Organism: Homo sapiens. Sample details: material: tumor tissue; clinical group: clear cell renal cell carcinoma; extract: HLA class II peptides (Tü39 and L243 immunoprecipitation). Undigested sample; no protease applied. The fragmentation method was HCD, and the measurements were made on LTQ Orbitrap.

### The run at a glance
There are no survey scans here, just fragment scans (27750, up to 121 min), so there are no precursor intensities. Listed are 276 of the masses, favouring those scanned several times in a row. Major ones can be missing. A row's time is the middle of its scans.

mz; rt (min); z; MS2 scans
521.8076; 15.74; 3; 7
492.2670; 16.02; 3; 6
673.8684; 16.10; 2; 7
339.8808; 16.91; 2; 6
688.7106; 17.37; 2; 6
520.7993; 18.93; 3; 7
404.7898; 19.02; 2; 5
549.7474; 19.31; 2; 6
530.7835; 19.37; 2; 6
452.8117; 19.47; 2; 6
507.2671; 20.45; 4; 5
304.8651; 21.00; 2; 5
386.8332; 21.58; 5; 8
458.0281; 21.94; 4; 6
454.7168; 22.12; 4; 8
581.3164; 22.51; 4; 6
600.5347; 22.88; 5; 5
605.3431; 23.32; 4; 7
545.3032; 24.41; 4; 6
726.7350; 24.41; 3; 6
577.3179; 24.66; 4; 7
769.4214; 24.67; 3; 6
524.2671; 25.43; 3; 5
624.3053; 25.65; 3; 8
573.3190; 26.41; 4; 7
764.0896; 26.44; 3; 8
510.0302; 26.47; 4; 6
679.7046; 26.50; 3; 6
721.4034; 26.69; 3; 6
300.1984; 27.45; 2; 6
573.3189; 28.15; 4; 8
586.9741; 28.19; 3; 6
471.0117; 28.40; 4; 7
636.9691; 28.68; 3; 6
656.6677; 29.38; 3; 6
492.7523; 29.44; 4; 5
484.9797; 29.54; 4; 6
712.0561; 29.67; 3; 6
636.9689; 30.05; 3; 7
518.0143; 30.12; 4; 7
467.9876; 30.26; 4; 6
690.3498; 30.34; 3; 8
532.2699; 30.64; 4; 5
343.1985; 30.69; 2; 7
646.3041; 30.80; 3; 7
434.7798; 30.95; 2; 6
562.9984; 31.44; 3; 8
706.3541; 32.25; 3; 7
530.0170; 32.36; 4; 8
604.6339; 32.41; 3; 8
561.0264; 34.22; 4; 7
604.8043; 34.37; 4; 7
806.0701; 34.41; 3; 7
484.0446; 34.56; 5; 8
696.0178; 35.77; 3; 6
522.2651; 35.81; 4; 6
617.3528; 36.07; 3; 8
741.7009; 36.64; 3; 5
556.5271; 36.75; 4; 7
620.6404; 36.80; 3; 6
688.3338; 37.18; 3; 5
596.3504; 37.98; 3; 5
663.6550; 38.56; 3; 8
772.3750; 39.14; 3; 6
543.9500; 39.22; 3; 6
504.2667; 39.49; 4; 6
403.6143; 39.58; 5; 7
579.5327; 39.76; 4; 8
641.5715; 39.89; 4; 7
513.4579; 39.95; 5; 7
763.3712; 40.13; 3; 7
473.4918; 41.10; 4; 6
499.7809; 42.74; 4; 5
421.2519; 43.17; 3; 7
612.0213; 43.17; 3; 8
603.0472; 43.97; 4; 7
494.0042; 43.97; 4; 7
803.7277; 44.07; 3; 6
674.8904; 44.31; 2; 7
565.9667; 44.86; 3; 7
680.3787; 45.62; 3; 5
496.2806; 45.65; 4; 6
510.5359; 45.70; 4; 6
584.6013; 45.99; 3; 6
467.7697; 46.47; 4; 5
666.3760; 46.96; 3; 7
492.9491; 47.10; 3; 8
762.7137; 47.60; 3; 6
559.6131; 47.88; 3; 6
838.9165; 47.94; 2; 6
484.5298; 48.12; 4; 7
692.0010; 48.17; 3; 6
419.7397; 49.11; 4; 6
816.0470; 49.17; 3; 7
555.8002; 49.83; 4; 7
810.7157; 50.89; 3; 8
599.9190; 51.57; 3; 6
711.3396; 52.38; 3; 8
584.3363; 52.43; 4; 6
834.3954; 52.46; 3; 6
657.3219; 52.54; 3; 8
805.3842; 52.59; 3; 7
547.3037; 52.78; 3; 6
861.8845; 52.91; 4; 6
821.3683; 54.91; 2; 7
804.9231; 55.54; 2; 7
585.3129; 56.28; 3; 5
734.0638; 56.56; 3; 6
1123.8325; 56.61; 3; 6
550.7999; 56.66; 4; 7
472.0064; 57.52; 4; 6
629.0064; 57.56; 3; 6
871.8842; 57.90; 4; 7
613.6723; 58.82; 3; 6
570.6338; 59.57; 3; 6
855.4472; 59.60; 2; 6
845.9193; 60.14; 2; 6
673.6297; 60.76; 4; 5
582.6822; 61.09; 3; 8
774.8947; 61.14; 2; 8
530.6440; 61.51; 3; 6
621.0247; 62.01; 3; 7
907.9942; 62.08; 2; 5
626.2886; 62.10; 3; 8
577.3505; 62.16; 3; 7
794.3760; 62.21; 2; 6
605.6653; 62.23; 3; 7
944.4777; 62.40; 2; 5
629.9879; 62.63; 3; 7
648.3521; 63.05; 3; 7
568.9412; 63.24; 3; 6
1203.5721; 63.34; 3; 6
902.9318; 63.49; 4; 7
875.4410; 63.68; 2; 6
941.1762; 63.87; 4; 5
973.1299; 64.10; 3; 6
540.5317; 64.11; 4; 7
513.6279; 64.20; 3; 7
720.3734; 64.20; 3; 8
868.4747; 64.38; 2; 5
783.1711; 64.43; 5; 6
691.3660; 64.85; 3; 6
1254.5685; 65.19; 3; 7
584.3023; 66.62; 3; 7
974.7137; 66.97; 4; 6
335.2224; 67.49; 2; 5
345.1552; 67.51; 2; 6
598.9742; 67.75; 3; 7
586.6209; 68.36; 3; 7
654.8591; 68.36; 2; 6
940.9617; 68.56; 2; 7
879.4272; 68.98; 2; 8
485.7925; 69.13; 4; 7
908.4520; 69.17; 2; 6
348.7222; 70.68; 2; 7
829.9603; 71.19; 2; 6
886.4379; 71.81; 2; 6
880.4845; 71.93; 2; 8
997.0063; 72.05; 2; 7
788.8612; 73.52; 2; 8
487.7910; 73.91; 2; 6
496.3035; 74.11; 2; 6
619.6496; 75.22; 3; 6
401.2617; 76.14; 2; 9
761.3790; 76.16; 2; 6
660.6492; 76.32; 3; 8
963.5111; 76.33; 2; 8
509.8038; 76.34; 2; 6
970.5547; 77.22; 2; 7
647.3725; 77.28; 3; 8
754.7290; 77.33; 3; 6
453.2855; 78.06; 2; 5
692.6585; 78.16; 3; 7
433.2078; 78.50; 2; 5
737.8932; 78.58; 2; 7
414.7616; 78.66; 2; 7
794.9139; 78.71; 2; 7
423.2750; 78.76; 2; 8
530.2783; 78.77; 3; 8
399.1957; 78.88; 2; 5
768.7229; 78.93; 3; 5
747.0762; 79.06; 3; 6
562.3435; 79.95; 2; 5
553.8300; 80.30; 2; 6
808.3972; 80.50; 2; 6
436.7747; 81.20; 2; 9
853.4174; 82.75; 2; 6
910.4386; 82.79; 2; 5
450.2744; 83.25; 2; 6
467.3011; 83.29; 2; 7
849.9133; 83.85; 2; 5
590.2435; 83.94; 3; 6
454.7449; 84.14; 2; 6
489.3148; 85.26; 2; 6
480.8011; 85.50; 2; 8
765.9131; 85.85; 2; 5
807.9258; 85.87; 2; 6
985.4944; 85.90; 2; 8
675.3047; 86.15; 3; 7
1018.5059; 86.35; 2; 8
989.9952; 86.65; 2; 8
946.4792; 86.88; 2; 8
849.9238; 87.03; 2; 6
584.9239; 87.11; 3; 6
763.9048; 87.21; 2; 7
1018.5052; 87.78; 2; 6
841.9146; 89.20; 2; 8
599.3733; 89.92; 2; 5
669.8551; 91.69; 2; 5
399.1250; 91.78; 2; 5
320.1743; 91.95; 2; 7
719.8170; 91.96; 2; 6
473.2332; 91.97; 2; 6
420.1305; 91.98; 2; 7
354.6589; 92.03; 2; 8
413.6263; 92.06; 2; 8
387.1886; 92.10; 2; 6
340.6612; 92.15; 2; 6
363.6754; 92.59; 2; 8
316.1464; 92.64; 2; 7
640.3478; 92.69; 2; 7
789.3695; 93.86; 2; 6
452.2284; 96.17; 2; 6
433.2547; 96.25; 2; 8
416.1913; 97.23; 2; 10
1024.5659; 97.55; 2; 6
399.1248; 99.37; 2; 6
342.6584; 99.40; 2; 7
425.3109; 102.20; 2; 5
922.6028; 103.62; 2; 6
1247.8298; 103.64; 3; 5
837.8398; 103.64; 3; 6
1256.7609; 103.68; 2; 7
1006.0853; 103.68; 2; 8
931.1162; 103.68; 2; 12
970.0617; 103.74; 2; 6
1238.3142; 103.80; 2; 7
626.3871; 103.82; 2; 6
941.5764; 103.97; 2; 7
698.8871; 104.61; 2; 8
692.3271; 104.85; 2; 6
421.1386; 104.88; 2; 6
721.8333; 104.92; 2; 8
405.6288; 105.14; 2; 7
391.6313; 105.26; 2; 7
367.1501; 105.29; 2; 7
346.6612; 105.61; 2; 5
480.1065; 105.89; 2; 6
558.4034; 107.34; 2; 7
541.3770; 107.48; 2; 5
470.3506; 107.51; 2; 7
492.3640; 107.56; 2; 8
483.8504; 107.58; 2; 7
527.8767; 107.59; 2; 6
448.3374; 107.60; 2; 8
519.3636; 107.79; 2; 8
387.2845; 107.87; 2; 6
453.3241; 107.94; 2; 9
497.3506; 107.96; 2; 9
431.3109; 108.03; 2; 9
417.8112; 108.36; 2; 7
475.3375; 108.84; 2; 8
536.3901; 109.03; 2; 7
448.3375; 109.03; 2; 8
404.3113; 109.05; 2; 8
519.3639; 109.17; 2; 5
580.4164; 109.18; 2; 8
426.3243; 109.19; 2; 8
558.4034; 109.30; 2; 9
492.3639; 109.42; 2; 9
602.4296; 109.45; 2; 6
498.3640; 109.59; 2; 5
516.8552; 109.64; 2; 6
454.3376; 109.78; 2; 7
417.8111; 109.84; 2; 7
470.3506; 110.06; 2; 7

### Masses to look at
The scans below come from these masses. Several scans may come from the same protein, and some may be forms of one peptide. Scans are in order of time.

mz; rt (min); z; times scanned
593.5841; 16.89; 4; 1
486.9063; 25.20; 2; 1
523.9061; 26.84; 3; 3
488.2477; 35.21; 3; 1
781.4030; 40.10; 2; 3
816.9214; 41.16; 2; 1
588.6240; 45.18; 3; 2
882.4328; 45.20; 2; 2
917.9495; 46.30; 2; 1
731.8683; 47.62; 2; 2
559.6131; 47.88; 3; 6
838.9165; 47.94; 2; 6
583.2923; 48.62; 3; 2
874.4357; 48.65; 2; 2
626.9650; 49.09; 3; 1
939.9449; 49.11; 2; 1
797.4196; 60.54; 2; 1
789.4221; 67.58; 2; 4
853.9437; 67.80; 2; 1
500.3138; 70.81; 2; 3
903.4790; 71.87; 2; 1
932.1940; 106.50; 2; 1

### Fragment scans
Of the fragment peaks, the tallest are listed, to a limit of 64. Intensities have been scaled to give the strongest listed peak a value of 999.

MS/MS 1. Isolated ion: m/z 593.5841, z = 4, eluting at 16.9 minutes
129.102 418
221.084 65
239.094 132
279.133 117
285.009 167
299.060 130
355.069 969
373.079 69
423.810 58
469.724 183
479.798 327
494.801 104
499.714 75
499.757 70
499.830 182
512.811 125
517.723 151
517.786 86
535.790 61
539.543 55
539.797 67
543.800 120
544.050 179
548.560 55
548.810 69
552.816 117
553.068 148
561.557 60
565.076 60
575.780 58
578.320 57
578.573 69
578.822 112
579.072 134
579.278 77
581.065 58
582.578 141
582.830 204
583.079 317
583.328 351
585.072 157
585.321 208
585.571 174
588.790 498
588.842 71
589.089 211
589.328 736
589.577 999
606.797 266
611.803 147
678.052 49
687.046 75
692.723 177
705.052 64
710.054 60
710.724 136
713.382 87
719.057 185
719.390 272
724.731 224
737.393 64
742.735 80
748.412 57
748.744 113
Explained peaks: [(279.133, "y2"), (719.390, "y6"), (724.731, "y17³⁺"), (543.800, "y17⁴⁺"), (748.412, "y18³⁺"), (561.557, "y18⁴⁺"), (512.811, "b8²⁺"), (589.089, "precursor-H2O⁴⁺"), (589.328, "precursor-NH3⁴⁺"), (544.050, "y17⁴⁺ 13C"), (589.577, "precursor-NH3⁴⁺ 13C"), (748.744, "y18³⁺ 13C")]
Rank 1: KAPKMRRRTYRAHGRINPY, probability 0.90
From: Large ribosomal subunit protein uL22 (RPL17, P18621)

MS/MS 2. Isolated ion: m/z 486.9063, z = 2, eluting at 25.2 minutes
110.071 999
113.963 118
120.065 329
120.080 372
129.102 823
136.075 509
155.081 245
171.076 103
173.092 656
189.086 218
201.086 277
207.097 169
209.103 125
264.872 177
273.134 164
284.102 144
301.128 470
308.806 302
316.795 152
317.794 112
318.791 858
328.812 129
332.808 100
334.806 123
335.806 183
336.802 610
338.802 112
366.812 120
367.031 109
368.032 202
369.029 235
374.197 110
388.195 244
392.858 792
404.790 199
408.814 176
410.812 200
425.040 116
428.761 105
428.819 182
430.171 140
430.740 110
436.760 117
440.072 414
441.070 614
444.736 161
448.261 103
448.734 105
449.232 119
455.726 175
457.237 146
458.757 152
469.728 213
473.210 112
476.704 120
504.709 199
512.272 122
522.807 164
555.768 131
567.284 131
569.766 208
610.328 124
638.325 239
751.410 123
Explained peaks: nothing assigned
Rank 1: no confident match

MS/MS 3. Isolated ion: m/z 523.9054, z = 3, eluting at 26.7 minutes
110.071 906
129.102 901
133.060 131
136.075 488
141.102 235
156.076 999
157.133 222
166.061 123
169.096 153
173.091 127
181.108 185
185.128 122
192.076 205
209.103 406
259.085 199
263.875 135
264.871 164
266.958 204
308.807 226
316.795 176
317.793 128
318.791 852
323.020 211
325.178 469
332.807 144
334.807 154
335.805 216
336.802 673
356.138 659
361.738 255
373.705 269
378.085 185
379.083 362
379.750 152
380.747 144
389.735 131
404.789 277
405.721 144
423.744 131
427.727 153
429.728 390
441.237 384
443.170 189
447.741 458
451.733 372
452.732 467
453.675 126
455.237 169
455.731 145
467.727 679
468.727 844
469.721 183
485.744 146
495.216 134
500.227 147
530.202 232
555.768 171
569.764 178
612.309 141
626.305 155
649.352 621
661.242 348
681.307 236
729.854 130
Explained peaks: [(156.076, "y1"), (259.085, "y2"), (356.138, "y3"), (443.170, "y4"), (530.202, "y5"), (661.242, "y6"), (681.307, "y12²⁺"), (500.227, "y13³⁺"), (209.103, "b2"), (649.352, "b6"), (325.178, "b6²⁺"), (373.705, "b7²⁺"), (455.237, "b8²⁺"), (181.108, "a2"), (110.071, "H immonium"), (136.075, "Y immonium")]
Rank 1: AHGRINPYMSSPCH, probability 0.99
From: Large ribosomal subunit protein uL22 (RPL17, P18621)

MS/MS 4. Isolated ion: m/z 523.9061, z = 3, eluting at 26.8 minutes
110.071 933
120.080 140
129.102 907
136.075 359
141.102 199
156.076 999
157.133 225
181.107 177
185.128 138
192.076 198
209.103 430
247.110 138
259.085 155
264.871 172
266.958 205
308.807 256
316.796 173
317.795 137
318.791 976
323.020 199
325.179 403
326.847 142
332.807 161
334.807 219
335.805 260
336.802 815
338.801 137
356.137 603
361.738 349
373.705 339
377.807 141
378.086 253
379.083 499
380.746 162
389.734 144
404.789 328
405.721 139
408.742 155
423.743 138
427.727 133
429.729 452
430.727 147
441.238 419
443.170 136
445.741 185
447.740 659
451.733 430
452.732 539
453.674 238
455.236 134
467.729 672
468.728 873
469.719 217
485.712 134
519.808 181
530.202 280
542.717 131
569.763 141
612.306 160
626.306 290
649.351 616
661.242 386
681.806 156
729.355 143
The same precursor as scan 3 and at about the same time. Recurring here: scan 3's b7²⁺, b8²⁺, y1, y2, y3, y4, y5 and y6.
Explained peaks: [(156.076, "y1"), (259.085, "y2"), (356.137, "y3"), (443.170, "y4"), (530.202, "y5"), (661.242, "y6"), (209.103, "b2"), (649.351, "b6"), (325.179, "b6²⁺"), (373.705, "b7²⁺"), (455.236, "b8²⁺"), (181.107, "a2"), (110.071, "H immonium"), (136.075, "Y immonium")]
Rank 1: AHGRINPYMSSPCH, probability 0.99
From: Large ribosomal subunit protein uL22 (RPL17, P18621)

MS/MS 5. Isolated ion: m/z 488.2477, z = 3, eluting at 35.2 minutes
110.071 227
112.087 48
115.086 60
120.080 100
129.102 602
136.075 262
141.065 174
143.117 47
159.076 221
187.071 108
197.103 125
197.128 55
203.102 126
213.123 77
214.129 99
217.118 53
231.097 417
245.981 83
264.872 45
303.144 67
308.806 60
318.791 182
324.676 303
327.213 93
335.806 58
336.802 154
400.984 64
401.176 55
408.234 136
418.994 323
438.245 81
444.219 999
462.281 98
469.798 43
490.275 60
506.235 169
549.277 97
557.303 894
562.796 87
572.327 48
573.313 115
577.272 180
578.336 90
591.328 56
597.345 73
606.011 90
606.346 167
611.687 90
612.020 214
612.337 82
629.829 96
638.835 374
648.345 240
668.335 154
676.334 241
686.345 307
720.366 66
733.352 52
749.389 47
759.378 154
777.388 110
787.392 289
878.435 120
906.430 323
Explained peaks: [(231.097, "y2"), (444.219, "y4"), (557.303, "y5"), (686.345, "y6"), (787.392, "y7"), (638.835, "y11²⁺"), (187.071, "b2"), (506.235, "b4"), (577.272, "b5"), (676.334, "b6"), (777.388, "b7"), (906.430, "b8"), (668.335, "y6-H2O"), (629.829, "y11-H2O²⁺"), (759.378, "b7-H2O"), (159.076, "a2"), (549.277, "a5"), (648.345, "a6"), (749.389, "a7"), (878.435, "a8"), (214.129, "int. GR"), (327.213, "int. RAV"), (490.275, "int. YRAV"), (112.087, "R-NH3 immonium"), (136.075, "Y immonium")]
Rank 1: GEYRAVTELGRPD, probability 0.99
From: HLA class II histocompatibility antigen, DR beta 5 chain (HLA-DRB5, Q30154)

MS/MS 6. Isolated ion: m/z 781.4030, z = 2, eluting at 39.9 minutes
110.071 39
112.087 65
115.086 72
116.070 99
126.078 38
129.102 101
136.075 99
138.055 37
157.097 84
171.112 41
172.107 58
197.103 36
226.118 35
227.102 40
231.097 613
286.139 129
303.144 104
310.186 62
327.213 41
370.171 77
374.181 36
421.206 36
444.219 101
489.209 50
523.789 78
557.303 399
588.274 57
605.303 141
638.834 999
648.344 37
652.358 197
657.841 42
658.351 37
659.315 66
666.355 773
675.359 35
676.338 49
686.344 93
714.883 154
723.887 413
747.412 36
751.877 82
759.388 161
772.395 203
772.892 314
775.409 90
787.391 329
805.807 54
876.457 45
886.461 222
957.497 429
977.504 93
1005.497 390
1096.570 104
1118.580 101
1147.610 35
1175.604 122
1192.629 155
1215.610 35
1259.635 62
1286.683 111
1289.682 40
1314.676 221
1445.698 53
Against scan 5, the neutral mass is about 99.07 Da heavier. Shared peaks include that scan's y2, y4, y5, y6, y7 and y11²⁺. Shifted by that mass: scan 5's b2 to 286.139 (b3 here), b4 to 605.303 (b5 here), b5 to 676.338 (b6 here), b6 to 775.409 (b7 here), b7 to 876.457 (b8 here).
Explained peaks: [(231.097, "y2"), (444.219, "y4"), (557.303, "y5"), (686.344, "y6"), (787.391, "y7"), (886.461, "y8"), (957.497, "y9"), (638.834, "y11²⁺"), (157.097, "b2"), (286.139, "b3"), (605.303, "b5"), (676.338, "b6"), (775.409, "b7"), (876.457, "b8"), (1005.497, "b9"), (1118.580, "b10"), (1175.604, "b11"), (666.355, "b12²⁺"), (714.883, "b13²⁺"), (370.171, "y3-NH3"), (1096.570, "y10-NH3"), (1259.635, "y11-NH3"), (1445.698, "y13-NH3"), (588.274, "b5-NH3"), (659.315, "b6-NH3"), (1314.676, "b12-NH3"), (657.841, "b12-NH3²⁺"), (129.102, "a2"), (648.344, "a6"), (747.412, "a7"), (977.504, "a9"), (1147.610, "a11"), (772.395, "precursor-H2O²⁺"), (772.892, "precursor-NH3²⁺"), (171.112, "int. AV"), (327.213, "int. RAV"), (112.087, "R-NH3 immonium"), (136.075, "Y immonium")]
Rank 1: VGEYRAVTELGRPD, probability 0.99
From: HLA class II histocompatibility antigen, DR beta 5 chain (HLA-DRB5, Q30154)

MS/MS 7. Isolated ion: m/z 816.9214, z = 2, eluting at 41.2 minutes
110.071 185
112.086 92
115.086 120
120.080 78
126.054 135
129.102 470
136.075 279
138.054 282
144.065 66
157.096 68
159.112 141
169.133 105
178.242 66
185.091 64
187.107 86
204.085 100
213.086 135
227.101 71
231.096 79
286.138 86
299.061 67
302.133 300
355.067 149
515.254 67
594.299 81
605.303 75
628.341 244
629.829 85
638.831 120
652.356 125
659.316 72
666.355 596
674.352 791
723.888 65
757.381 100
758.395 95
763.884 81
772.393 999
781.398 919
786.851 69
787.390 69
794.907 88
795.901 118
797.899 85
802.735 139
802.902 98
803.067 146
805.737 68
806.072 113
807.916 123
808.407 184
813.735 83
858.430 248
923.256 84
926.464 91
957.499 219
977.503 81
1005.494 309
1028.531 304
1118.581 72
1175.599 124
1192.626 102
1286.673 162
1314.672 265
Relative to scan 6, this peptide measures about 71.04 Da heavier. The peaks in common include scan 6's b2, b3, b5, b9, b10, b11 and b12²⁺. Shifted by that mass: scan 6's y2 to 302.133 (y3 here), y4 to 515.254 (y5 here), y5 to 628.341 (y6 here), y6 to 757.381 (y7 here), y7 to 858.430 (y8 here).
Explained peaks: [(302.133, "y3"), (515.254, "y5"), (628.341, "y6"), (757.381, "y7"), (858.430, "y8"), (957.499, "y9"), (1028.531, "y10"), (674.352, "y12²⁺"), (157.096, "b2"), (286.138, "b3"), (605.303, "b5"), (1005.494, "b9"), (1118.581, "b10"), (1175.599, "b11"), (666.355, "b12²⁺"), (772.393, "b14²⁺"), (659.316, "b6-NH3"), (1314.672, "b12-NH3"), (763.884, "b14-NH3²⁺"), (129.102, "a2"), (977.503, "a9"), (807.916, "precursor-H2O²⁺"), (808.407, "precursor-NH3²⁺"), (185.091, "int. PD-CO"), (213.086, "int. PD"), (231.096, "int. TE"), (112.086, "R-NH3 immonium"), (136.075, "Y immonium")]
Rank 1: VGEYRAVTELGRPDA, probability 0.99
From: HLA class II histocompatibility antigen, DR beta 5 chain (HLA-DRB5, Q30154)

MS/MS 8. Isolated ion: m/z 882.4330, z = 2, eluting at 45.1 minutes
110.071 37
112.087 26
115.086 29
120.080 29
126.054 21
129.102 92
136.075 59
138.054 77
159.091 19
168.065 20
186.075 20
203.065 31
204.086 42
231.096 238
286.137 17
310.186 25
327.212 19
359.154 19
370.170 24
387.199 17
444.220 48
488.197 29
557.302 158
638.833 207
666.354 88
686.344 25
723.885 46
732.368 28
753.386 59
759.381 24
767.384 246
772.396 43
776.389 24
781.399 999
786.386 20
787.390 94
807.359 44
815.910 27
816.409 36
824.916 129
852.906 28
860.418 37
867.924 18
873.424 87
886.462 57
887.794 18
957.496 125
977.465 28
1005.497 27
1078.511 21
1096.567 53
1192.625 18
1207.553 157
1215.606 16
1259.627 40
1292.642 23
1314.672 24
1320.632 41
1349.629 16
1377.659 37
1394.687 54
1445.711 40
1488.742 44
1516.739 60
Against scan 6, the neutral mass is about 202.06 Da heavier. Shared peaks include scan 6's y2, y4, y5, y6, y7, y8, y9 and y11²⁺. Moved by the same mass: that scan's b2 to 359.154 (b4 here), b3 to 488.197 (b5 here), b5 to 807.359 (b7 here), b7 to 977.465 (b9 here), b8 to 1078.511 (b10 here).
Explained peaks: [(231.096, "y2"), (387.199, "y3"), (444.220, "y4"), (557.302, "y5"), (686.344, "y6"), (787.390, "y7"), (886.462, "y8"), (957.496, "y9"), (638.833, "y11²⁺"), (781.399, "y14²⁺"), (203.065, "b2"), (359.154, "b4"), (488.197, "b5"), (807.359, "b7"), (977.465, "b9"), (1078.511, "b10"), (1207.553, "b11"), (1320.632, "b12"), (1377.659, "b13"), (767.384, "b14²⁺"), (815.910, "b15²⁺"), (370.170, "y3-NH3"), (1096.567, "y10-NH3"), (1259.627, "y11-NH3"), (772.396, "y14-H2O²⁺"), (1516.739, "b14-NH3"), (1292.642, "a12"), (873.424, "precursor-H2O²⁺"), (286.137, "int. VGE"), (327.212, "int. RAV"), (112.087, "R-NH3 immonium"), (136.075, "Y immonium"), (816.409, "b15²⁺ 13C")]
Rank 1: SDVGEYRAVTELGRPD, probability 0.99
From: HLA class II histocompatibility antigen, DR beta 5 chain (HLA-DRB5, Q30154)

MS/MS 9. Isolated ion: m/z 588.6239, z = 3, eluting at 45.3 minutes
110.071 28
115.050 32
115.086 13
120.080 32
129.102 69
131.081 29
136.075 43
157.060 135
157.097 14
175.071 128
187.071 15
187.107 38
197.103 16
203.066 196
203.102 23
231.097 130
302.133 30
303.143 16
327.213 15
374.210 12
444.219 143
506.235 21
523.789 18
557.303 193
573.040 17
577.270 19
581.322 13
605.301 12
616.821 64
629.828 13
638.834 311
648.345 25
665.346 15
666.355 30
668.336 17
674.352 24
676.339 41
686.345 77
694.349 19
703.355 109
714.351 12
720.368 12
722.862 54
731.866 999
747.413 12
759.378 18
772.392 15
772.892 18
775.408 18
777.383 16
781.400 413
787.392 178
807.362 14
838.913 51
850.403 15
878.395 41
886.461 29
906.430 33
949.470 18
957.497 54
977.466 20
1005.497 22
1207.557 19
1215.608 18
The same neutral mass as scan 8, at another charge and at about the same time. Shared peaks include scan 8's y4, y5, y6, y7, y8, y9, y11²⁺ and y14²⁺.
Explained peaks: [(231.097, "y2"), (444.219, "y4"), (557.303, "y5"), (686.345, "y6"), (787.392, "y7"), (886.461, "y8"), (957.497, "y9"), (638.834, "y11²⁺"), (703.355, "y12²⁺"), (731.866, "y13²⁺"), (781.400, "y14²⁺"), (838.913, "y15²⁺"), (203.066, "b2"), (302.133, "b3"), (807.362, "b7"), (878.395, "b8"), (977.466, "b9"), (1207.557, "b11"), (668.336, "y6-H2O"), (629.828, "y11-H2O²⁺"), (694.349, "y12-H2O²⁺"), (722.862, "y13-H2O²⁺"), (772.392, "y14-H2O²⁺"), (772.892, "y14-NH3²⁺"), (175.071, "a2"), (850.403, "a8"), (949.470, "a9"), (129.102, "int. VG-CO"), (157.097, "int. VG"), (187.071, "int. GE"), (327.213, "int. RAV"), (506.235, "int. GEYR"), (136.075, "Y immonium")]
Rank 1: SDVGEYRAVTELGRPD, probability 0.99
From: HLA class II histocompatibility antigen, DR beta 5 chain (HLA-DRB5, Q30154)

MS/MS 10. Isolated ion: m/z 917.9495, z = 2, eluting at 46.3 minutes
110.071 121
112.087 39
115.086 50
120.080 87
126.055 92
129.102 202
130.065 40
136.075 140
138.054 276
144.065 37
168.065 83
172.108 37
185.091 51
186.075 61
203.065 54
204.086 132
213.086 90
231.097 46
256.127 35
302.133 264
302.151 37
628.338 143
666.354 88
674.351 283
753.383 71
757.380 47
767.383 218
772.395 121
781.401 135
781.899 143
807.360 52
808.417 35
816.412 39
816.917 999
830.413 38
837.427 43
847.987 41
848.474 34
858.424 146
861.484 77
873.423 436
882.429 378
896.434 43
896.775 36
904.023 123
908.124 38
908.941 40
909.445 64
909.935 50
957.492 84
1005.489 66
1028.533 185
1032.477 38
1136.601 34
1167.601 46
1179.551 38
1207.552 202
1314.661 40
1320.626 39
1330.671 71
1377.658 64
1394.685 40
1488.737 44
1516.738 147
Compared with scan 8, this peptide measures about 71.03 Da heavier. Shared peaks include scan 8's b2, b7, b11, b12, b13 and b14²⁺. Shifted by that mass: scan 8's y5 to 628.338 (y6 here), y6 to 757.380 (y7 here), y7 to 858.424 (y8 here), y8 to 957.492 (y9 here), y9 to 1028.533 (y10 here).
Explained peaks: [(628.338, "y6"), (757.380, "y7"), (858.424, "y8"), (957.492, "y9"), (1028.533, "y10"), (674.351, "y12²⁺"), (816.917, "y15²⁺"), (203.065, "b2"), (302.133, "b3"), (807.360, "b7"), (1207.552, "b11"), (1320.626, "b12"), (1377.658, "b13"), (767.383, "b14²⁺"), (873.423, "b16²⁺"), (1167.601, "y11-NH3"), (1330.671, "y12-NH3"), (1516.738, "b14-NH3"), (1179.551, "a11"), (908.941, "precursor-H2O²⁺"), (185.091, "int. PD-CO"), (213.086, "int. PD"), (231.097, "int. TE"), (112.087, "R-NH3 immonium"), (136.075, "Y immonium"), (909.445, "precursor-H2O²⁺ 13C")]
Rank 1: SDVGEYRAVTELGRPDA, probability 0.99
From: HLA class II histocompatibility antigen, DR beta 5 chain (HLA-DRB5, Q30154)

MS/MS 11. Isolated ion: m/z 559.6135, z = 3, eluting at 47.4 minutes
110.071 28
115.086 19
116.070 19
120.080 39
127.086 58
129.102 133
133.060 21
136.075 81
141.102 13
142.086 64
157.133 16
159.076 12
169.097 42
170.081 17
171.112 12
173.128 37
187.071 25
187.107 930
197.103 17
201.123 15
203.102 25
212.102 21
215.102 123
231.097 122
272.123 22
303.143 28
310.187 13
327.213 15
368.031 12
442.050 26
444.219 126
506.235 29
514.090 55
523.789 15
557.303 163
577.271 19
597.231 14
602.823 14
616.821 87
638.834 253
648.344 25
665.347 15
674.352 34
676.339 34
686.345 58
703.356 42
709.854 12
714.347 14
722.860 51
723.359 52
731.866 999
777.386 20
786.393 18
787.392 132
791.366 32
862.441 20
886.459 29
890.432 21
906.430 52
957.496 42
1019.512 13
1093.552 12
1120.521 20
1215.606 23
Against scan 9, the neutral mass is about 87.03 Da lighter. The peaks in common include that scan's y5, y6, y7, y8, y9, y11²⁺, y12²⁺ and y13²⁺. Shifted by that mass: scan 9's b3 to 215.102 (b2 here), b8 to 791.366 (b7 here), b9 to 890.432 (b8 here), b11 to 1120.521 (b10 here).
Explained peaks: [(231.097, "y2"), (444.219, "y4"), (557.303, "y5"), (686.345, "y6"), (787.392, "y7"), (886.459, "y8"), (957.496, "y9"), (638.834, "y11²⁺"), (703.356, "y12²⁺"), (731.866, "y13²⁺"), (215.102, "b2"), (272.123, "b3"), (791.366, "b7"), (890.432, "b8"), (1120.521, "b10"), (722.860, "y13-H2O²⁺"), (723.359, "y13-NH3²⁺"), (1215.606, "b11-H2O"), (187.107, "a2"), (862.441, "a8"), (159.076, "int. GE-CO"), (171.112, "int. AV"), (173.128, "int. VT-CO"), (187.071, "int. GE"), (201.123, "int. VT"), (327.213, "int. RAV"), (506.235, "int. GEYR"), (136.075, "Y immonium")]
Rank 1: DVGEYRAVTELGRPD, probability 0.99
From: HLA class II histocompatibility antigen, DR beta 5 chain (HLA-DRB5, Q30154)

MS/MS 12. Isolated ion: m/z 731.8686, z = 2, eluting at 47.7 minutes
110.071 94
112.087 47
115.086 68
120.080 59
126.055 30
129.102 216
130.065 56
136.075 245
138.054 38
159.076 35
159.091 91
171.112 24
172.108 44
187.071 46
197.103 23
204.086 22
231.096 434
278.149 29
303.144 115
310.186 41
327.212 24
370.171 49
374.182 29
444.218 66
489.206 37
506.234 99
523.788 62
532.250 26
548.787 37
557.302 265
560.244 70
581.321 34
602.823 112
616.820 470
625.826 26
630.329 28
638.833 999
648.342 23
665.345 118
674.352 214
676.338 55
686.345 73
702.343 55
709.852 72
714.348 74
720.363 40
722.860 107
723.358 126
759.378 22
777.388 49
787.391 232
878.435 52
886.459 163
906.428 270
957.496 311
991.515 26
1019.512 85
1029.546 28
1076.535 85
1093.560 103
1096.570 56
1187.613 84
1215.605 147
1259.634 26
Same neutral mass as scan 5, in a different charge state, but 13 min later. Recurring here: scan 5's b7, b8, y2, y4, y5, y6, y7 and y11²⁺.
Explained peaks: [(231.096, "y2"), (444.218, "y4"), (557.302, "y5"), (686.345, "y6"), (787.391, "y7"), (886.459, "y8"), (957.496, "y9"), (638.833, "y11²⁺"), (187.071, "b2"), (506.234, "b4"), (676.338, "b6"), (777.388, "b7"), (906.428, "b8"), (1019.512, "b9"), (1076.535, "b10"), (616.820, "b11²⁺"), (665.345, "b12²⁺"), (370.171, "y3-NH3"), (1096.570, "y10-NH3"), (548.787, "y10-NH3²⁺"), (1259.634, "y11-NH3"), (489.206, "b4-NH3"), (560.244, "b5-NH3"), (759.378, "b7-H2O"), (1215.605, "b11-NH3"), (159.076, "a2"), (648.342, "a6"), (878.435, "a8"), (991.515, "a9"), (722.860, "precursor-H2O²⁺"), (723.358, "precursor-NH3²⁺"), (171.112, "int. AV"), (327.212, "int. RAV"), (112.087, "R-NH3 immonium"), (136.075, "Y immonium")]
Rank 1: GEYRAVTELGRPD, probability 0.99
From: HLA class II histocompatibility antigen, DR beta 5 chain (HLA-DRB5, Q30154)

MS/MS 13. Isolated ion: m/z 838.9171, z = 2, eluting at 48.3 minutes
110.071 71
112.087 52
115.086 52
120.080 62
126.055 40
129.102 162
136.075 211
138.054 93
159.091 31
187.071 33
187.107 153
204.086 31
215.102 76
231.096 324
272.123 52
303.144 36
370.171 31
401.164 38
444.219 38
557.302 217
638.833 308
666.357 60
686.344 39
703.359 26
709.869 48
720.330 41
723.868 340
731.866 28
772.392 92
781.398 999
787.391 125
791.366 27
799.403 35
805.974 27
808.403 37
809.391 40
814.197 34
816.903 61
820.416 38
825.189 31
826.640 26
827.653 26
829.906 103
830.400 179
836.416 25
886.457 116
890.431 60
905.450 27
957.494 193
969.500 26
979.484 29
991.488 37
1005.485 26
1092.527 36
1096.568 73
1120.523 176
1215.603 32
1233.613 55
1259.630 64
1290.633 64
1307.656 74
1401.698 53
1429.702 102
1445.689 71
The same neutral mass as scan 11, at another charge. The peaks in common include that scan's y5, y6, y7, y8, y9, y11²⁺, y12²⁺ and y13²⁺.
Explained peaks: [(231.096, "y2"), (444.219, "y4"), (557.302, "y5"), (686.344, "y6"), (787.391, "y7"), (886.457, "y8"), (957.494, "y9"), (638.833, "y11²⁺"), (703.359, "y12²⁺"), (731.866, "y13²⁺"), (781.398, "y14²⁺"), (215.102, "b2"), (272.123, "b3"), (401.164, "b4"), (720.330, "b6"), (791.366, "b7"), (890.431, "b8"), (991.488, "b9"), (1120.523, "b10"), (1233.613, "b11"), (1290.633, "b12"), (723.868, "b13²⁺"), (772.392, "b14²⁺"), (370.171, "y3-NH3"), (1096.568, "y10-NH3"), (1259.630, "y11-NH3"), (1445.689, "y13-NH3"), (1215.603, "b11-H2O"), (1429.702, "b13-NH3"), (187.107, "a2"), (1092.527, "a10"), (829.906, "precursor-H2O²⁺"), (830.400, "precursor-NH3²⁺"), (187.071, "int. GE"), (112.087, "R-NH3 immonium"), (136.075, "Y immonium")]
Rank 1: DVGEYRAVTELGRPD, probability 0.99
From: HLA class II histocompatibility antigen, DR beta 5 chain (HLA-DRB5, Q30154)

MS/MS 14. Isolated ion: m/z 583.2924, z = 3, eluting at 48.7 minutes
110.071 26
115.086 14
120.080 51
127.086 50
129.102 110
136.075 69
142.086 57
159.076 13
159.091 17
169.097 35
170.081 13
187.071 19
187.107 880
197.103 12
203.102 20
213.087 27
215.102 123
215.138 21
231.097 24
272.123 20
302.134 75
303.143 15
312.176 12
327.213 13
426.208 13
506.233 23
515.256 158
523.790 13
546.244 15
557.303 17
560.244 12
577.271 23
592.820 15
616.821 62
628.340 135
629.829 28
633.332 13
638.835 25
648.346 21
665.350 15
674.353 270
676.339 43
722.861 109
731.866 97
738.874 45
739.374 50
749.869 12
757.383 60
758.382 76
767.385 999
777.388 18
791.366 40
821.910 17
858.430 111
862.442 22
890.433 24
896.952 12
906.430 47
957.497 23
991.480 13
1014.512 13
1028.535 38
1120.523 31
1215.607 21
Compared with scan 13, the neutral mass is about 71.04 Da heavier. Shared peaks include scan 13's b2, b3, b7, b8, b9 and b10. Moved by the same mass: that scan's y2 to 302.134 (y3 here), y4 to 515.256 (y5 here), y5 to 628.340 (y6 here), y6 to 757.383 (y7 here), y7 to 858.430 (y8 here).
Explained peaks: [(302.134, "y3"), (515.256, "y5"), (628.340, "y6"), (757.383, "y7"), (858.430, "y8"), (957.497, "y9"), (1028.535, "y10"), (592.820, "y11²⁺"), (674.353, "y12²⁺"), (738.874, "y13²⁺"), (767.385, "y14²⁺"), (215.102, "b2"), (272.123, "b3"), (791.366, "b7"), (890.433, "b8"), (991.480, "b9"), (1120.523, "b10"), (187.071, "y2-H2O"), (739.374, "y7-H2O"), (665.350, "y12-H2O²⁺"), (758.382, "y14-H2O²⁺"), (1215.607, "b11-H2O"), (187.107, "a2"), (862.442, "a8"), (203.102, "int. TE-CO"), (213.087, "int. PD"), (231.097, "int. TE"), (327.213, "int. RAV"), (426.208, "int. GRPD"), (506.233, "int. GEYR"), (136.075, "Y immonium")]
Rank 1: DVGEYRAVTELGRPDA, probability 0.99
From: HLA class II histocompatibility antigen, DR beta 5 chain (HLA-DRB5, Q30154)

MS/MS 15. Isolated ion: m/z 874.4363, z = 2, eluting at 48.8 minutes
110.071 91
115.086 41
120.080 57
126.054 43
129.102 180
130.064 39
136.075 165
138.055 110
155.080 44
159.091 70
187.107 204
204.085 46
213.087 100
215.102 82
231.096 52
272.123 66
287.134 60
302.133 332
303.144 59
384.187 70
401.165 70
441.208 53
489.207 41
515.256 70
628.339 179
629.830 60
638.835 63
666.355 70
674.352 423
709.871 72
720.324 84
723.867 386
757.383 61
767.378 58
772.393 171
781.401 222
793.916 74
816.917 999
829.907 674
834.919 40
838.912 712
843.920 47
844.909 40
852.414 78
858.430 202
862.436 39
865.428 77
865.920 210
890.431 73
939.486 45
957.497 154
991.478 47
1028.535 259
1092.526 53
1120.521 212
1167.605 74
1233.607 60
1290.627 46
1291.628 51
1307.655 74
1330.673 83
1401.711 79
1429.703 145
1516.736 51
The same neutral mass as scan 14, in a different charge state and at about the same time. The peaks in common include scan 14's y5, y6, y7, y8, y9, y10, y12²⁺ and y14²⁺.
Explained peaks: [(302.133, "y3"), (515.256, "y5"), (628.339, "y6"), (757.383, "y7"), (858.430, "y8"), (957.497, "y9"), (1028.535, "y10"), (674.352, "y12²⁺"), (767.378, "y14²⁺"), (816.917, "y15²⁺"), (215.102, "b2"), (272.123, "b3"), (401.165, "b4"), (720.324, "b6"), (890.431, "b8"), (991.478, "b9"), (1120.521, "b10"), (1233.607, "b11"), (1290.627, "b12"), (723.867, "b13²⁺"), (772.393, "b14²⁺"), (829.907, "b15²⁺"), (441.208, "y4-NH3"), (939.486, "y9-H2O"), (1167.605, "y11-NH3"), (1330.673, "y12-NH3"), (1516.736, "y14-NH3"), (1429.703, "b13-NH3"), (187.107, "a2"), (862.436, "a8"), (1092.526, "a10"), (865.428, "precursor-H2O²⁺"), (865.920, "precursor-NH3²⁺"), (213.087, "int. PD"), (231.096, "int. TE"), (136.075, "Y immonium"), (1291.628, "b12 13C")]
Rank 1: DVGEYRAVTELGRPDA, probability 0.99
From: HLA class II histocompatibility antigen, DR beta 5 chain (HLA-DRB5, Q30154)

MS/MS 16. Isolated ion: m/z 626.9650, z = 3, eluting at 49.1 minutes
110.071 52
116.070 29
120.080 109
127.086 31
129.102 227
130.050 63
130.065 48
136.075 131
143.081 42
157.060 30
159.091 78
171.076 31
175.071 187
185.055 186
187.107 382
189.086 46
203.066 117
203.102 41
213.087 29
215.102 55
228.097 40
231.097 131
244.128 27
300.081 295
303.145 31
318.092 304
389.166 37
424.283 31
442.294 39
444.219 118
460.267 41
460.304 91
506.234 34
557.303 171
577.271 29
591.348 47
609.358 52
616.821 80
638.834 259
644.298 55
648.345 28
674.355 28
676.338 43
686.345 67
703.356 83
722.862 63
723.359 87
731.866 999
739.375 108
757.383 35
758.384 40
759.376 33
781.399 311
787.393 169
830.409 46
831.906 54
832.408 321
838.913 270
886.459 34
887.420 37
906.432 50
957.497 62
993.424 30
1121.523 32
Relative to scan 8, this peptide measures about 115.02 Da heavier. Shared peaks include that scan's y4, y5, y6, y7, y8, y9, y11²⁺ and y14²⁺. Shifted by that mass: scan 8's b2 to 318.092 (b3 here).
Explained peaks: [(231.097, "y2"), (444.219, "y4"), (557.303, "y5"), (686.345, "y6"), (787.393, "y7"), (886.459, "y8"), (957.497, "y9"), (638.834, "y11²⁺"), (703.356, "y12²⁺"), (731.866, "y13²⁺"), (781.399, "y14²⁺"), (838.913, "y15²⁺"), (203.066, "b2"), (318.092, "b3"), (993.424, "b9"), (213.087, "y2-H2O"), (722.862, "y13-H2O²⁺"), (723.359, "y13-NH3²⁺"), (185.055, "b2-H2O"), (300.081, "b3-H2O"), (175.071, "a2"), (187.107, "int. DV-CO"), (215.102, "int. DV"), (506.234, "int. GEYR"), (136.075, "Y immonium")]
Rank 1: DSDVGEYRAVTELGRPD, probability 0.99
From: HLA class II histocompatibility antigen, DR beta 5 chain (HLA-DRB5, Q30154)

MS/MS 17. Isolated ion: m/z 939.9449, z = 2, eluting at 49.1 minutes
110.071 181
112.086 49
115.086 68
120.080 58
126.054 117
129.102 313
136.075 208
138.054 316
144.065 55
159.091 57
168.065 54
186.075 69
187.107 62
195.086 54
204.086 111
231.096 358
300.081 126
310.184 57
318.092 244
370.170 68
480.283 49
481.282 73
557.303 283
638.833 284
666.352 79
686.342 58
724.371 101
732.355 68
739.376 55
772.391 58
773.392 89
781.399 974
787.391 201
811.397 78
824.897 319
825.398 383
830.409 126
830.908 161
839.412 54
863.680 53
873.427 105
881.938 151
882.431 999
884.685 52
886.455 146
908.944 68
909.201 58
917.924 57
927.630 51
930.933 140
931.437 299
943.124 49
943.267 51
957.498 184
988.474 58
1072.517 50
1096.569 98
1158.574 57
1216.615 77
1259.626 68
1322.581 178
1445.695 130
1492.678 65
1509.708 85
The same neutral mass as scan 16, at another charge and at about the same time. The peaks in common include that scan's y2, y5, y6, y7, y8, y9, y11²⁺ and y14²⁺.
Explained peaks: [(231.096, "y2"), (557.303, "y5"), (686.342, "y6"), (787.391, "y7"), (886.455, "y8"), (957.498, "y9"), (638.833, "y11²⁺"), (781.399, "y14²⁺"), (882.431, "y16²⁺"), (318.092, "b3"), (1322.581, "b12"), (1492.678, "b14"), (824.897, "b15²⁺"), (873.427, "b16²⁺"), (370.170, "y3-NH3"), (1096.569, "y10-NH3"), (1259.626, "y11-NH3"), (1445.695, "y13-NH3"), (772.391, "y14-H2O²⁺"), (300.081, "b3-H2O"), (930.933, "precursor-H2O²⁺"), (931.437, "precursor-NH3²⁺"), (112.086, "R-NH3 immonium"), (136.075, "Y immonium"), (825.398, "b15²⁺ 13C")]
Rank 1: DSDVGEYRAVTELGRPD, probability 0.99
From: HLA class II histocompatibility antigen, DR beta 5 chain (HLA-DRB5, Q30154)

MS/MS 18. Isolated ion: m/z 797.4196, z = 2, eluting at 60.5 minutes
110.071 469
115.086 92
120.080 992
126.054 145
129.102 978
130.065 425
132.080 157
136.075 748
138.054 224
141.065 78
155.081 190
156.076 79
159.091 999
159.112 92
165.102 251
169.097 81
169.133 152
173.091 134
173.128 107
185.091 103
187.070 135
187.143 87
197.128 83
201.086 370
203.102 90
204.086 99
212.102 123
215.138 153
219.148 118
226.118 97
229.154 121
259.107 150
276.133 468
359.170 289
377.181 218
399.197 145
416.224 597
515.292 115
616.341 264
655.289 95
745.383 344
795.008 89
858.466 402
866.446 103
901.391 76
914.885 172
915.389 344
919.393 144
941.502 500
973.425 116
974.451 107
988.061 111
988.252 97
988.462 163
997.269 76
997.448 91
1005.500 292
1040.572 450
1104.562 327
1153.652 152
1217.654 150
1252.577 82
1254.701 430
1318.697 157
Explained peaks: [(416.224, "y4"), (515.292, "y5"), (616.341, "y6"), (745.383, "y7"), (858.466, "y8"), (1005.500, "y9"), (1104.562, "y10"), (1217.654, "y11"), (1318.697, "y12"), (276.133, "b2"), (377.181, "b3"), (399.197, "y4-NH3"), (941.502, "y9-CH4SO"), (1040.572, "y10-CH4SO"), (1153.652, "y11-CH4SO"), (1254.701, "y12-CH4SO"), (259.107, "b2-NH3"), (359.170, "b3-H2O"), (120.080, "F immonium")]
Rank 1: FQTLVM(+15.99)LETVPRSG, probability 0.99
From: HLA class II histocompatibility antigen, DR beta 5 chain (HLA-DRB5, Q30154) (or a close relative)

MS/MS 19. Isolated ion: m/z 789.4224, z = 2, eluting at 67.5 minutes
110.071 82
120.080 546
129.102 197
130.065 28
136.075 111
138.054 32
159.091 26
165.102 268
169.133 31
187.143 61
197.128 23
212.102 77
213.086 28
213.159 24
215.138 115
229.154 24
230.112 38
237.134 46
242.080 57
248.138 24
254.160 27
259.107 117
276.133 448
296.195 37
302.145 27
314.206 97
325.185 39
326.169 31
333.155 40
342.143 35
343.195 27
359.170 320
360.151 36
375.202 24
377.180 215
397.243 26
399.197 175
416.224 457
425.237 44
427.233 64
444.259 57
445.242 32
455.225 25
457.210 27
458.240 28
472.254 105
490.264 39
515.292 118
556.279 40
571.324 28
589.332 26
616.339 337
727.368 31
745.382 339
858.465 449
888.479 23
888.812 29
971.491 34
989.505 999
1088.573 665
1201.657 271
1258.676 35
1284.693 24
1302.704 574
Relative to scan 18, the neutral mass is about 15.99 Da lighter. Recurring here: that scan's b2, b3, y4, y5, y6, y7 and y8. Shifted by that mass: scan 18's y9 to 989.505, y10 to 1088.573, y11 to 1201.657, y12 to 1302.704.
Explained peaks: [(416.224, "y4"), (515.292, "y5"), (616.339, "y6"), (745.382, "y7"), (858.465, "y8"), (989.505, "y9"), (1088.573, "y10"), (1201.657, "y11"), (1302.704, "y12"), (276.133, "b2"), (377.180, "b3"), (490.264, "b4"), (589.332, "b5"), (302.145, "y3-NH3"), (399.197, "y4-NH3"), (727.368, "y7-H2O"), (971.491, "y9-H2O"), (1284.693, "y12-H2O"), (259.107, "b2-NH3"), (359.170, "b3-H2O"), (360.151, "b3-NH3"), (472.254, "b4-H2O"), (571.324, "b5-H2O"), (248.138, "a2"), (169.133, "int. VP-CO"), (187.143, "int. TL-CO"), (197.128, "int. VP"), (212.102, "int. QT-H2O"), (213.159, "int. LV"), (215.138, "int. TL"), (230.112, "int. QT"), (254.160, "int. PR"), (296.195, "int. TLV-H2O"), (314.206, "int. TLV"), (325.185, "int. QTL-H2O"), (343.195, "int. QTL"), (120.080, "F immonium")]
Rank 1: FQTLVMLETVPRSG, probability 0.99
From: HLA class II histocompatibility antigen, DR beta 5 chain (HLA-DRB5, Q30154) (or a close relative)

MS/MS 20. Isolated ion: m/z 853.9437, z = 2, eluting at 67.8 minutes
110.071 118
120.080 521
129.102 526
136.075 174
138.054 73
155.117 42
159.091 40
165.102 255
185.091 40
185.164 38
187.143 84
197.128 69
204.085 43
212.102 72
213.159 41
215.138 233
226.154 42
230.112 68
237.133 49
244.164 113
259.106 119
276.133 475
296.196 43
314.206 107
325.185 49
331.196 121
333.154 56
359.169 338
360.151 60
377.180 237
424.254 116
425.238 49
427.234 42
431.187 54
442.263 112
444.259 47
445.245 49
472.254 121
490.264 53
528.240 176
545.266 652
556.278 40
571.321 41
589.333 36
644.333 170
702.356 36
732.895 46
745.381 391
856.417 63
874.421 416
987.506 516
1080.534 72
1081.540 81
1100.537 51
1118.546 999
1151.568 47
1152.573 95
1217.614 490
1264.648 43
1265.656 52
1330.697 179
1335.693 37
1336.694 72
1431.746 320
Relative to scan 19, this peptide measures about 129.04 Da heavier. The peaks in common include that scan's b2, b3, b4 and b5. Shifted by that mass: scan 19's y4 to 545.266 (y5 here), y5 to 644.333 (y6 here), y6 to 745.381 (y7 here), y7 to 874.421 (y8 here), y8 to 987.506 (y9 here).
Explained peaks: [(545.266, "y5"), (644.333, "y6"), (745.381, "y7"), (874.421, "y8"), (987.506, "y9"), (1118.546, "y10"), (1217.614, "y11"), (1330.697, "y12"), (1431.746, "y13"), (276.133, "b2"), (377.180, "b3"), (490.264, "b4"), (589.333, "b5"), (431.187, "y4-NH3"), (528.240, "y5-NH3"), (856.417, "y8-H2O"), (1100.537, "y10-H2O"), (259.106, "b2-NH3"), (359.169, "b3-H2O"), (360.151, "b3-NH3"), (472.254, "b4-H2O"), (571.321, "b5-H2O"), (702.356, "b6-H2O"), (185.164, "int. LV-CO"), (187.143, "int. TL-CO"), (197.128, "int. VP"), (212.102, "int. QT-H2O"), (213.159, "int. LV"), (215.138, "int. TL"), (230.112, "int. QT"), (296.196, "int. TLV-H2O"), (314.206, "int. TLV"), (442.263, "int. QTLV"), (445.245, "int. TLVM"), (120.080, "F immonium")]
Rank 1: FQTLVMLETVPRSGE, probability 0.99
From: HLA class II histocompatibility antigen, DR beta 5 chain (HLA-DRB5, Q30154) (or a close relative)

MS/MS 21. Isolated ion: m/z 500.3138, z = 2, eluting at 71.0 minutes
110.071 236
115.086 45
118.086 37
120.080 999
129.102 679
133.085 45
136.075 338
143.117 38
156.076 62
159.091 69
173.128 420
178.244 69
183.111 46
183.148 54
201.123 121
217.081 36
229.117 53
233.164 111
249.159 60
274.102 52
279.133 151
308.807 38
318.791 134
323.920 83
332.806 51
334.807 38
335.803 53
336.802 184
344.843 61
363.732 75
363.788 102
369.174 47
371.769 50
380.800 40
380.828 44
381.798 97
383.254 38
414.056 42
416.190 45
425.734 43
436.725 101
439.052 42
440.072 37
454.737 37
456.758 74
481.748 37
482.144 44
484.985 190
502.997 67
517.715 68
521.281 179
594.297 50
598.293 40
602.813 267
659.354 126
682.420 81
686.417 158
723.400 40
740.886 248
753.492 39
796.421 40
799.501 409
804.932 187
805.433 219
Explained peaks: nothing assigned
Rank 1: unknown

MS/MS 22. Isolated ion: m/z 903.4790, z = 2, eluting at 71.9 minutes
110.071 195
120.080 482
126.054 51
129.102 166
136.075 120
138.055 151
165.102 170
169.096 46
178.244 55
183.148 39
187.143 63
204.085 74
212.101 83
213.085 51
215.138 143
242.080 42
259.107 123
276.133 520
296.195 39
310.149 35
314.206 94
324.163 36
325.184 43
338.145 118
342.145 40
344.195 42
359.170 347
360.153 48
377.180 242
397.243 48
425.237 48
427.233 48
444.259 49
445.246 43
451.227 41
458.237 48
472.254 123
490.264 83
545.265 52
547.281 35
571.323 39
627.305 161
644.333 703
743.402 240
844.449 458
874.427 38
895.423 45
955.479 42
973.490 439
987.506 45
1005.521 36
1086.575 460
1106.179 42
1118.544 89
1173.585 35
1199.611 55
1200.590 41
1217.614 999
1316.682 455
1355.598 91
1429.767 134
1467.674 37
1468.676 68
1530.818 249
Against scan 20, the neutral mass is about 99.07 Da heavier. The peaks in common include that scan's b2, b3 and b4. Shifted by that mass: that scan's y5 to 644.333 (y6 here), y6 to 743.402 (y7 here), y7 to 844.449 (y8 here), y8 to 973.490 (y9 here), y9 to 1086.575 (y10 here).
Explained peaks: [(547.281, "y5"), (644.333, "y6"), (743.402, "y7"), (844.449, "y8"), (973.490, "y9"), (1086.575, "y10"), (1217.614, "y11"), (1316.682, "y12"), (1429.767, "y13"), (1530.818, "y14"), (276.133, "b2"), (377.180, "b3"), (490.264, "b4"), (627.305, "y6-NH3"), (955.479, "y9-H2O"), (1199.611, "y11-H2O"), (1200.590, "y11-NH3"), (259.107, "b2-NH3"), (359.170, "b3-H2O"), (360.153, "b3-NH3"), (472.254, "b4-H2O"), (571.323, "b5-H2O"), (187.143, "int. TL-CO"), (215.138, "int. TL"), (296.195, "int. TLV-H2O"), (314.206, "int. TLV"), (445.246, "int. TLVM"), (120.080, "F immonium")]
Rank 1: FQTLVMLETVPRSGEV, probability 0.99
From: HLA class II histocompatibility antigen, DR beta 5 chain (HLA-DRB5, Q30154) (or a close relative)

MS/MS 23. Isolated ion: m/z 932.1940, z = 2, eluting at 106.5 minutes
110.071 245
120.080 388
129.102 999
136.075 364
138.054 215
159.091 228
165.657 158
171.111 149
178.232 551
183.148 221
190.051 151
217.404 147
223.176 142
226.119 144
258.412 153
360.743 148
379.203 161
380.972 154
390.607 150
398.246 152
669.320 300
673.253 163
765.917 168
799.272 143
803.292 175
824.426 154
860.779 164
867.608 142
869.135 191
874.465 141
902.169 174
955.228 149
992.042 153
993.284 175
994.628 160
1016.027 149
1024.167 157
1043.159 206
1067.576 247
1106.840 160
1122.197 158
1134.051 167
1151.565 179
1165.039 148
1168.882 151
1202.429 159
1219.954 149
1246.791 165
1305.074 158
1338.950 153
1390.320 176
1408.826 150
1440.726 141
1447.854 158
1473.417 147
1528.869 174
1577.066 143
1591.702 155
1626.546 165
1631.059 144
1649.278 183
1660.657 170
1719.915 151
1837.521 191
Explained peaks: nothing assigned
Rank 1: unassigned

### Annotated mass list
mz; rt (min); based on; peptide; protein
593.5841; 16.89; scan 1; KAPKMRRRTYRAHGRINPY; RPL17
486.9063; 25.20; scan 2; unknown; -
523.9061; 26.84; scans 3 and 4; AHGRINPYMSSPCH; RPL17
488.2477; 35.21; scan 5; GEYRAVTELGRPD; HLA-DRB5
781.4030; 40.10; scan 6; VGEYRAVTELGRPD; HLA-DRB5
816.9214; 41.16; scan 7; VGEYRAVTELGRPDA; HLA-DRB5
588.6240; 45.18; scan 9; SDVGEYRAVTELGRPD; HLA-DRB5
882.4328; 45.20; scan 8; SDVGEYRAVTELGRPD; HLA-DRB5
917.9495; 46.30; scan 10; SDVGEYRAVTELGRPDA; HLA-DRB5
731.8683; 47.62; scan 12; GEYRAVTELGRPD; HLA-DRB5
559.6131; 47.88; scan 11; DVGEYRAVTELGRPD; HLA-DRB5
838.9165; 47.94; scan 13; DVGEYRAVTELGRPD; HLA-DRB5
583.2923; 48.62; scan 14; DVGEYRAVTELGRPDA; HLA-DRB5
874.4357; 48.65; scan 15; DVGEYRAVTELGRPDA; HLA-DRB5
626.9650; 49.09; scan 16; DSDVGEYRAVTELGRPD; HLA-DRB5
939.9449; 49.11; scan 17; DSDVGEYRAVTELGRPD; HLA-DRB5
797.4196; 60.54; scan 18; FQTLVM(+15.99)LETVPRSG; HLA-DRB5 (or a close relative)
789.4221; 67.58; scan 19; FQTLVMLETVPRSG; HLA-DRB5 (or a close relative)
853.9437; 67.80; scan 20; FQTLVMLETVPRSGE; HLA-DRB5 (or a close relative)
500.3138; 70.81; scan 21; unknown; -
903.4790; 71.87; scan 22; FQTLVMLETVPRSGEV; HLA-DRB5 (or a close relative)
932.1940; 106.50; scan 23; unknown; -

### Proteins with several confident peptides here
- Scans 1, 3 and 4: 2 peptides of Large ribosomal subunit protein uL22 (RPL17, P18621). These scans cover residues 121-145 of its 184 residues.
- Scans 5, 6, 7, 8, 9, 10, 11, 12, 13, 14, 15, 16, 17, 18, 19, 20 and 22: 11 peptides of HLA class II histocompatibility antigen, DR beta 5 chain (HLA-DRB5, Q30154). These scans cover residues 70-87 and 184-199 of its 266 residues. 3 of the peptides could also come from a close relative.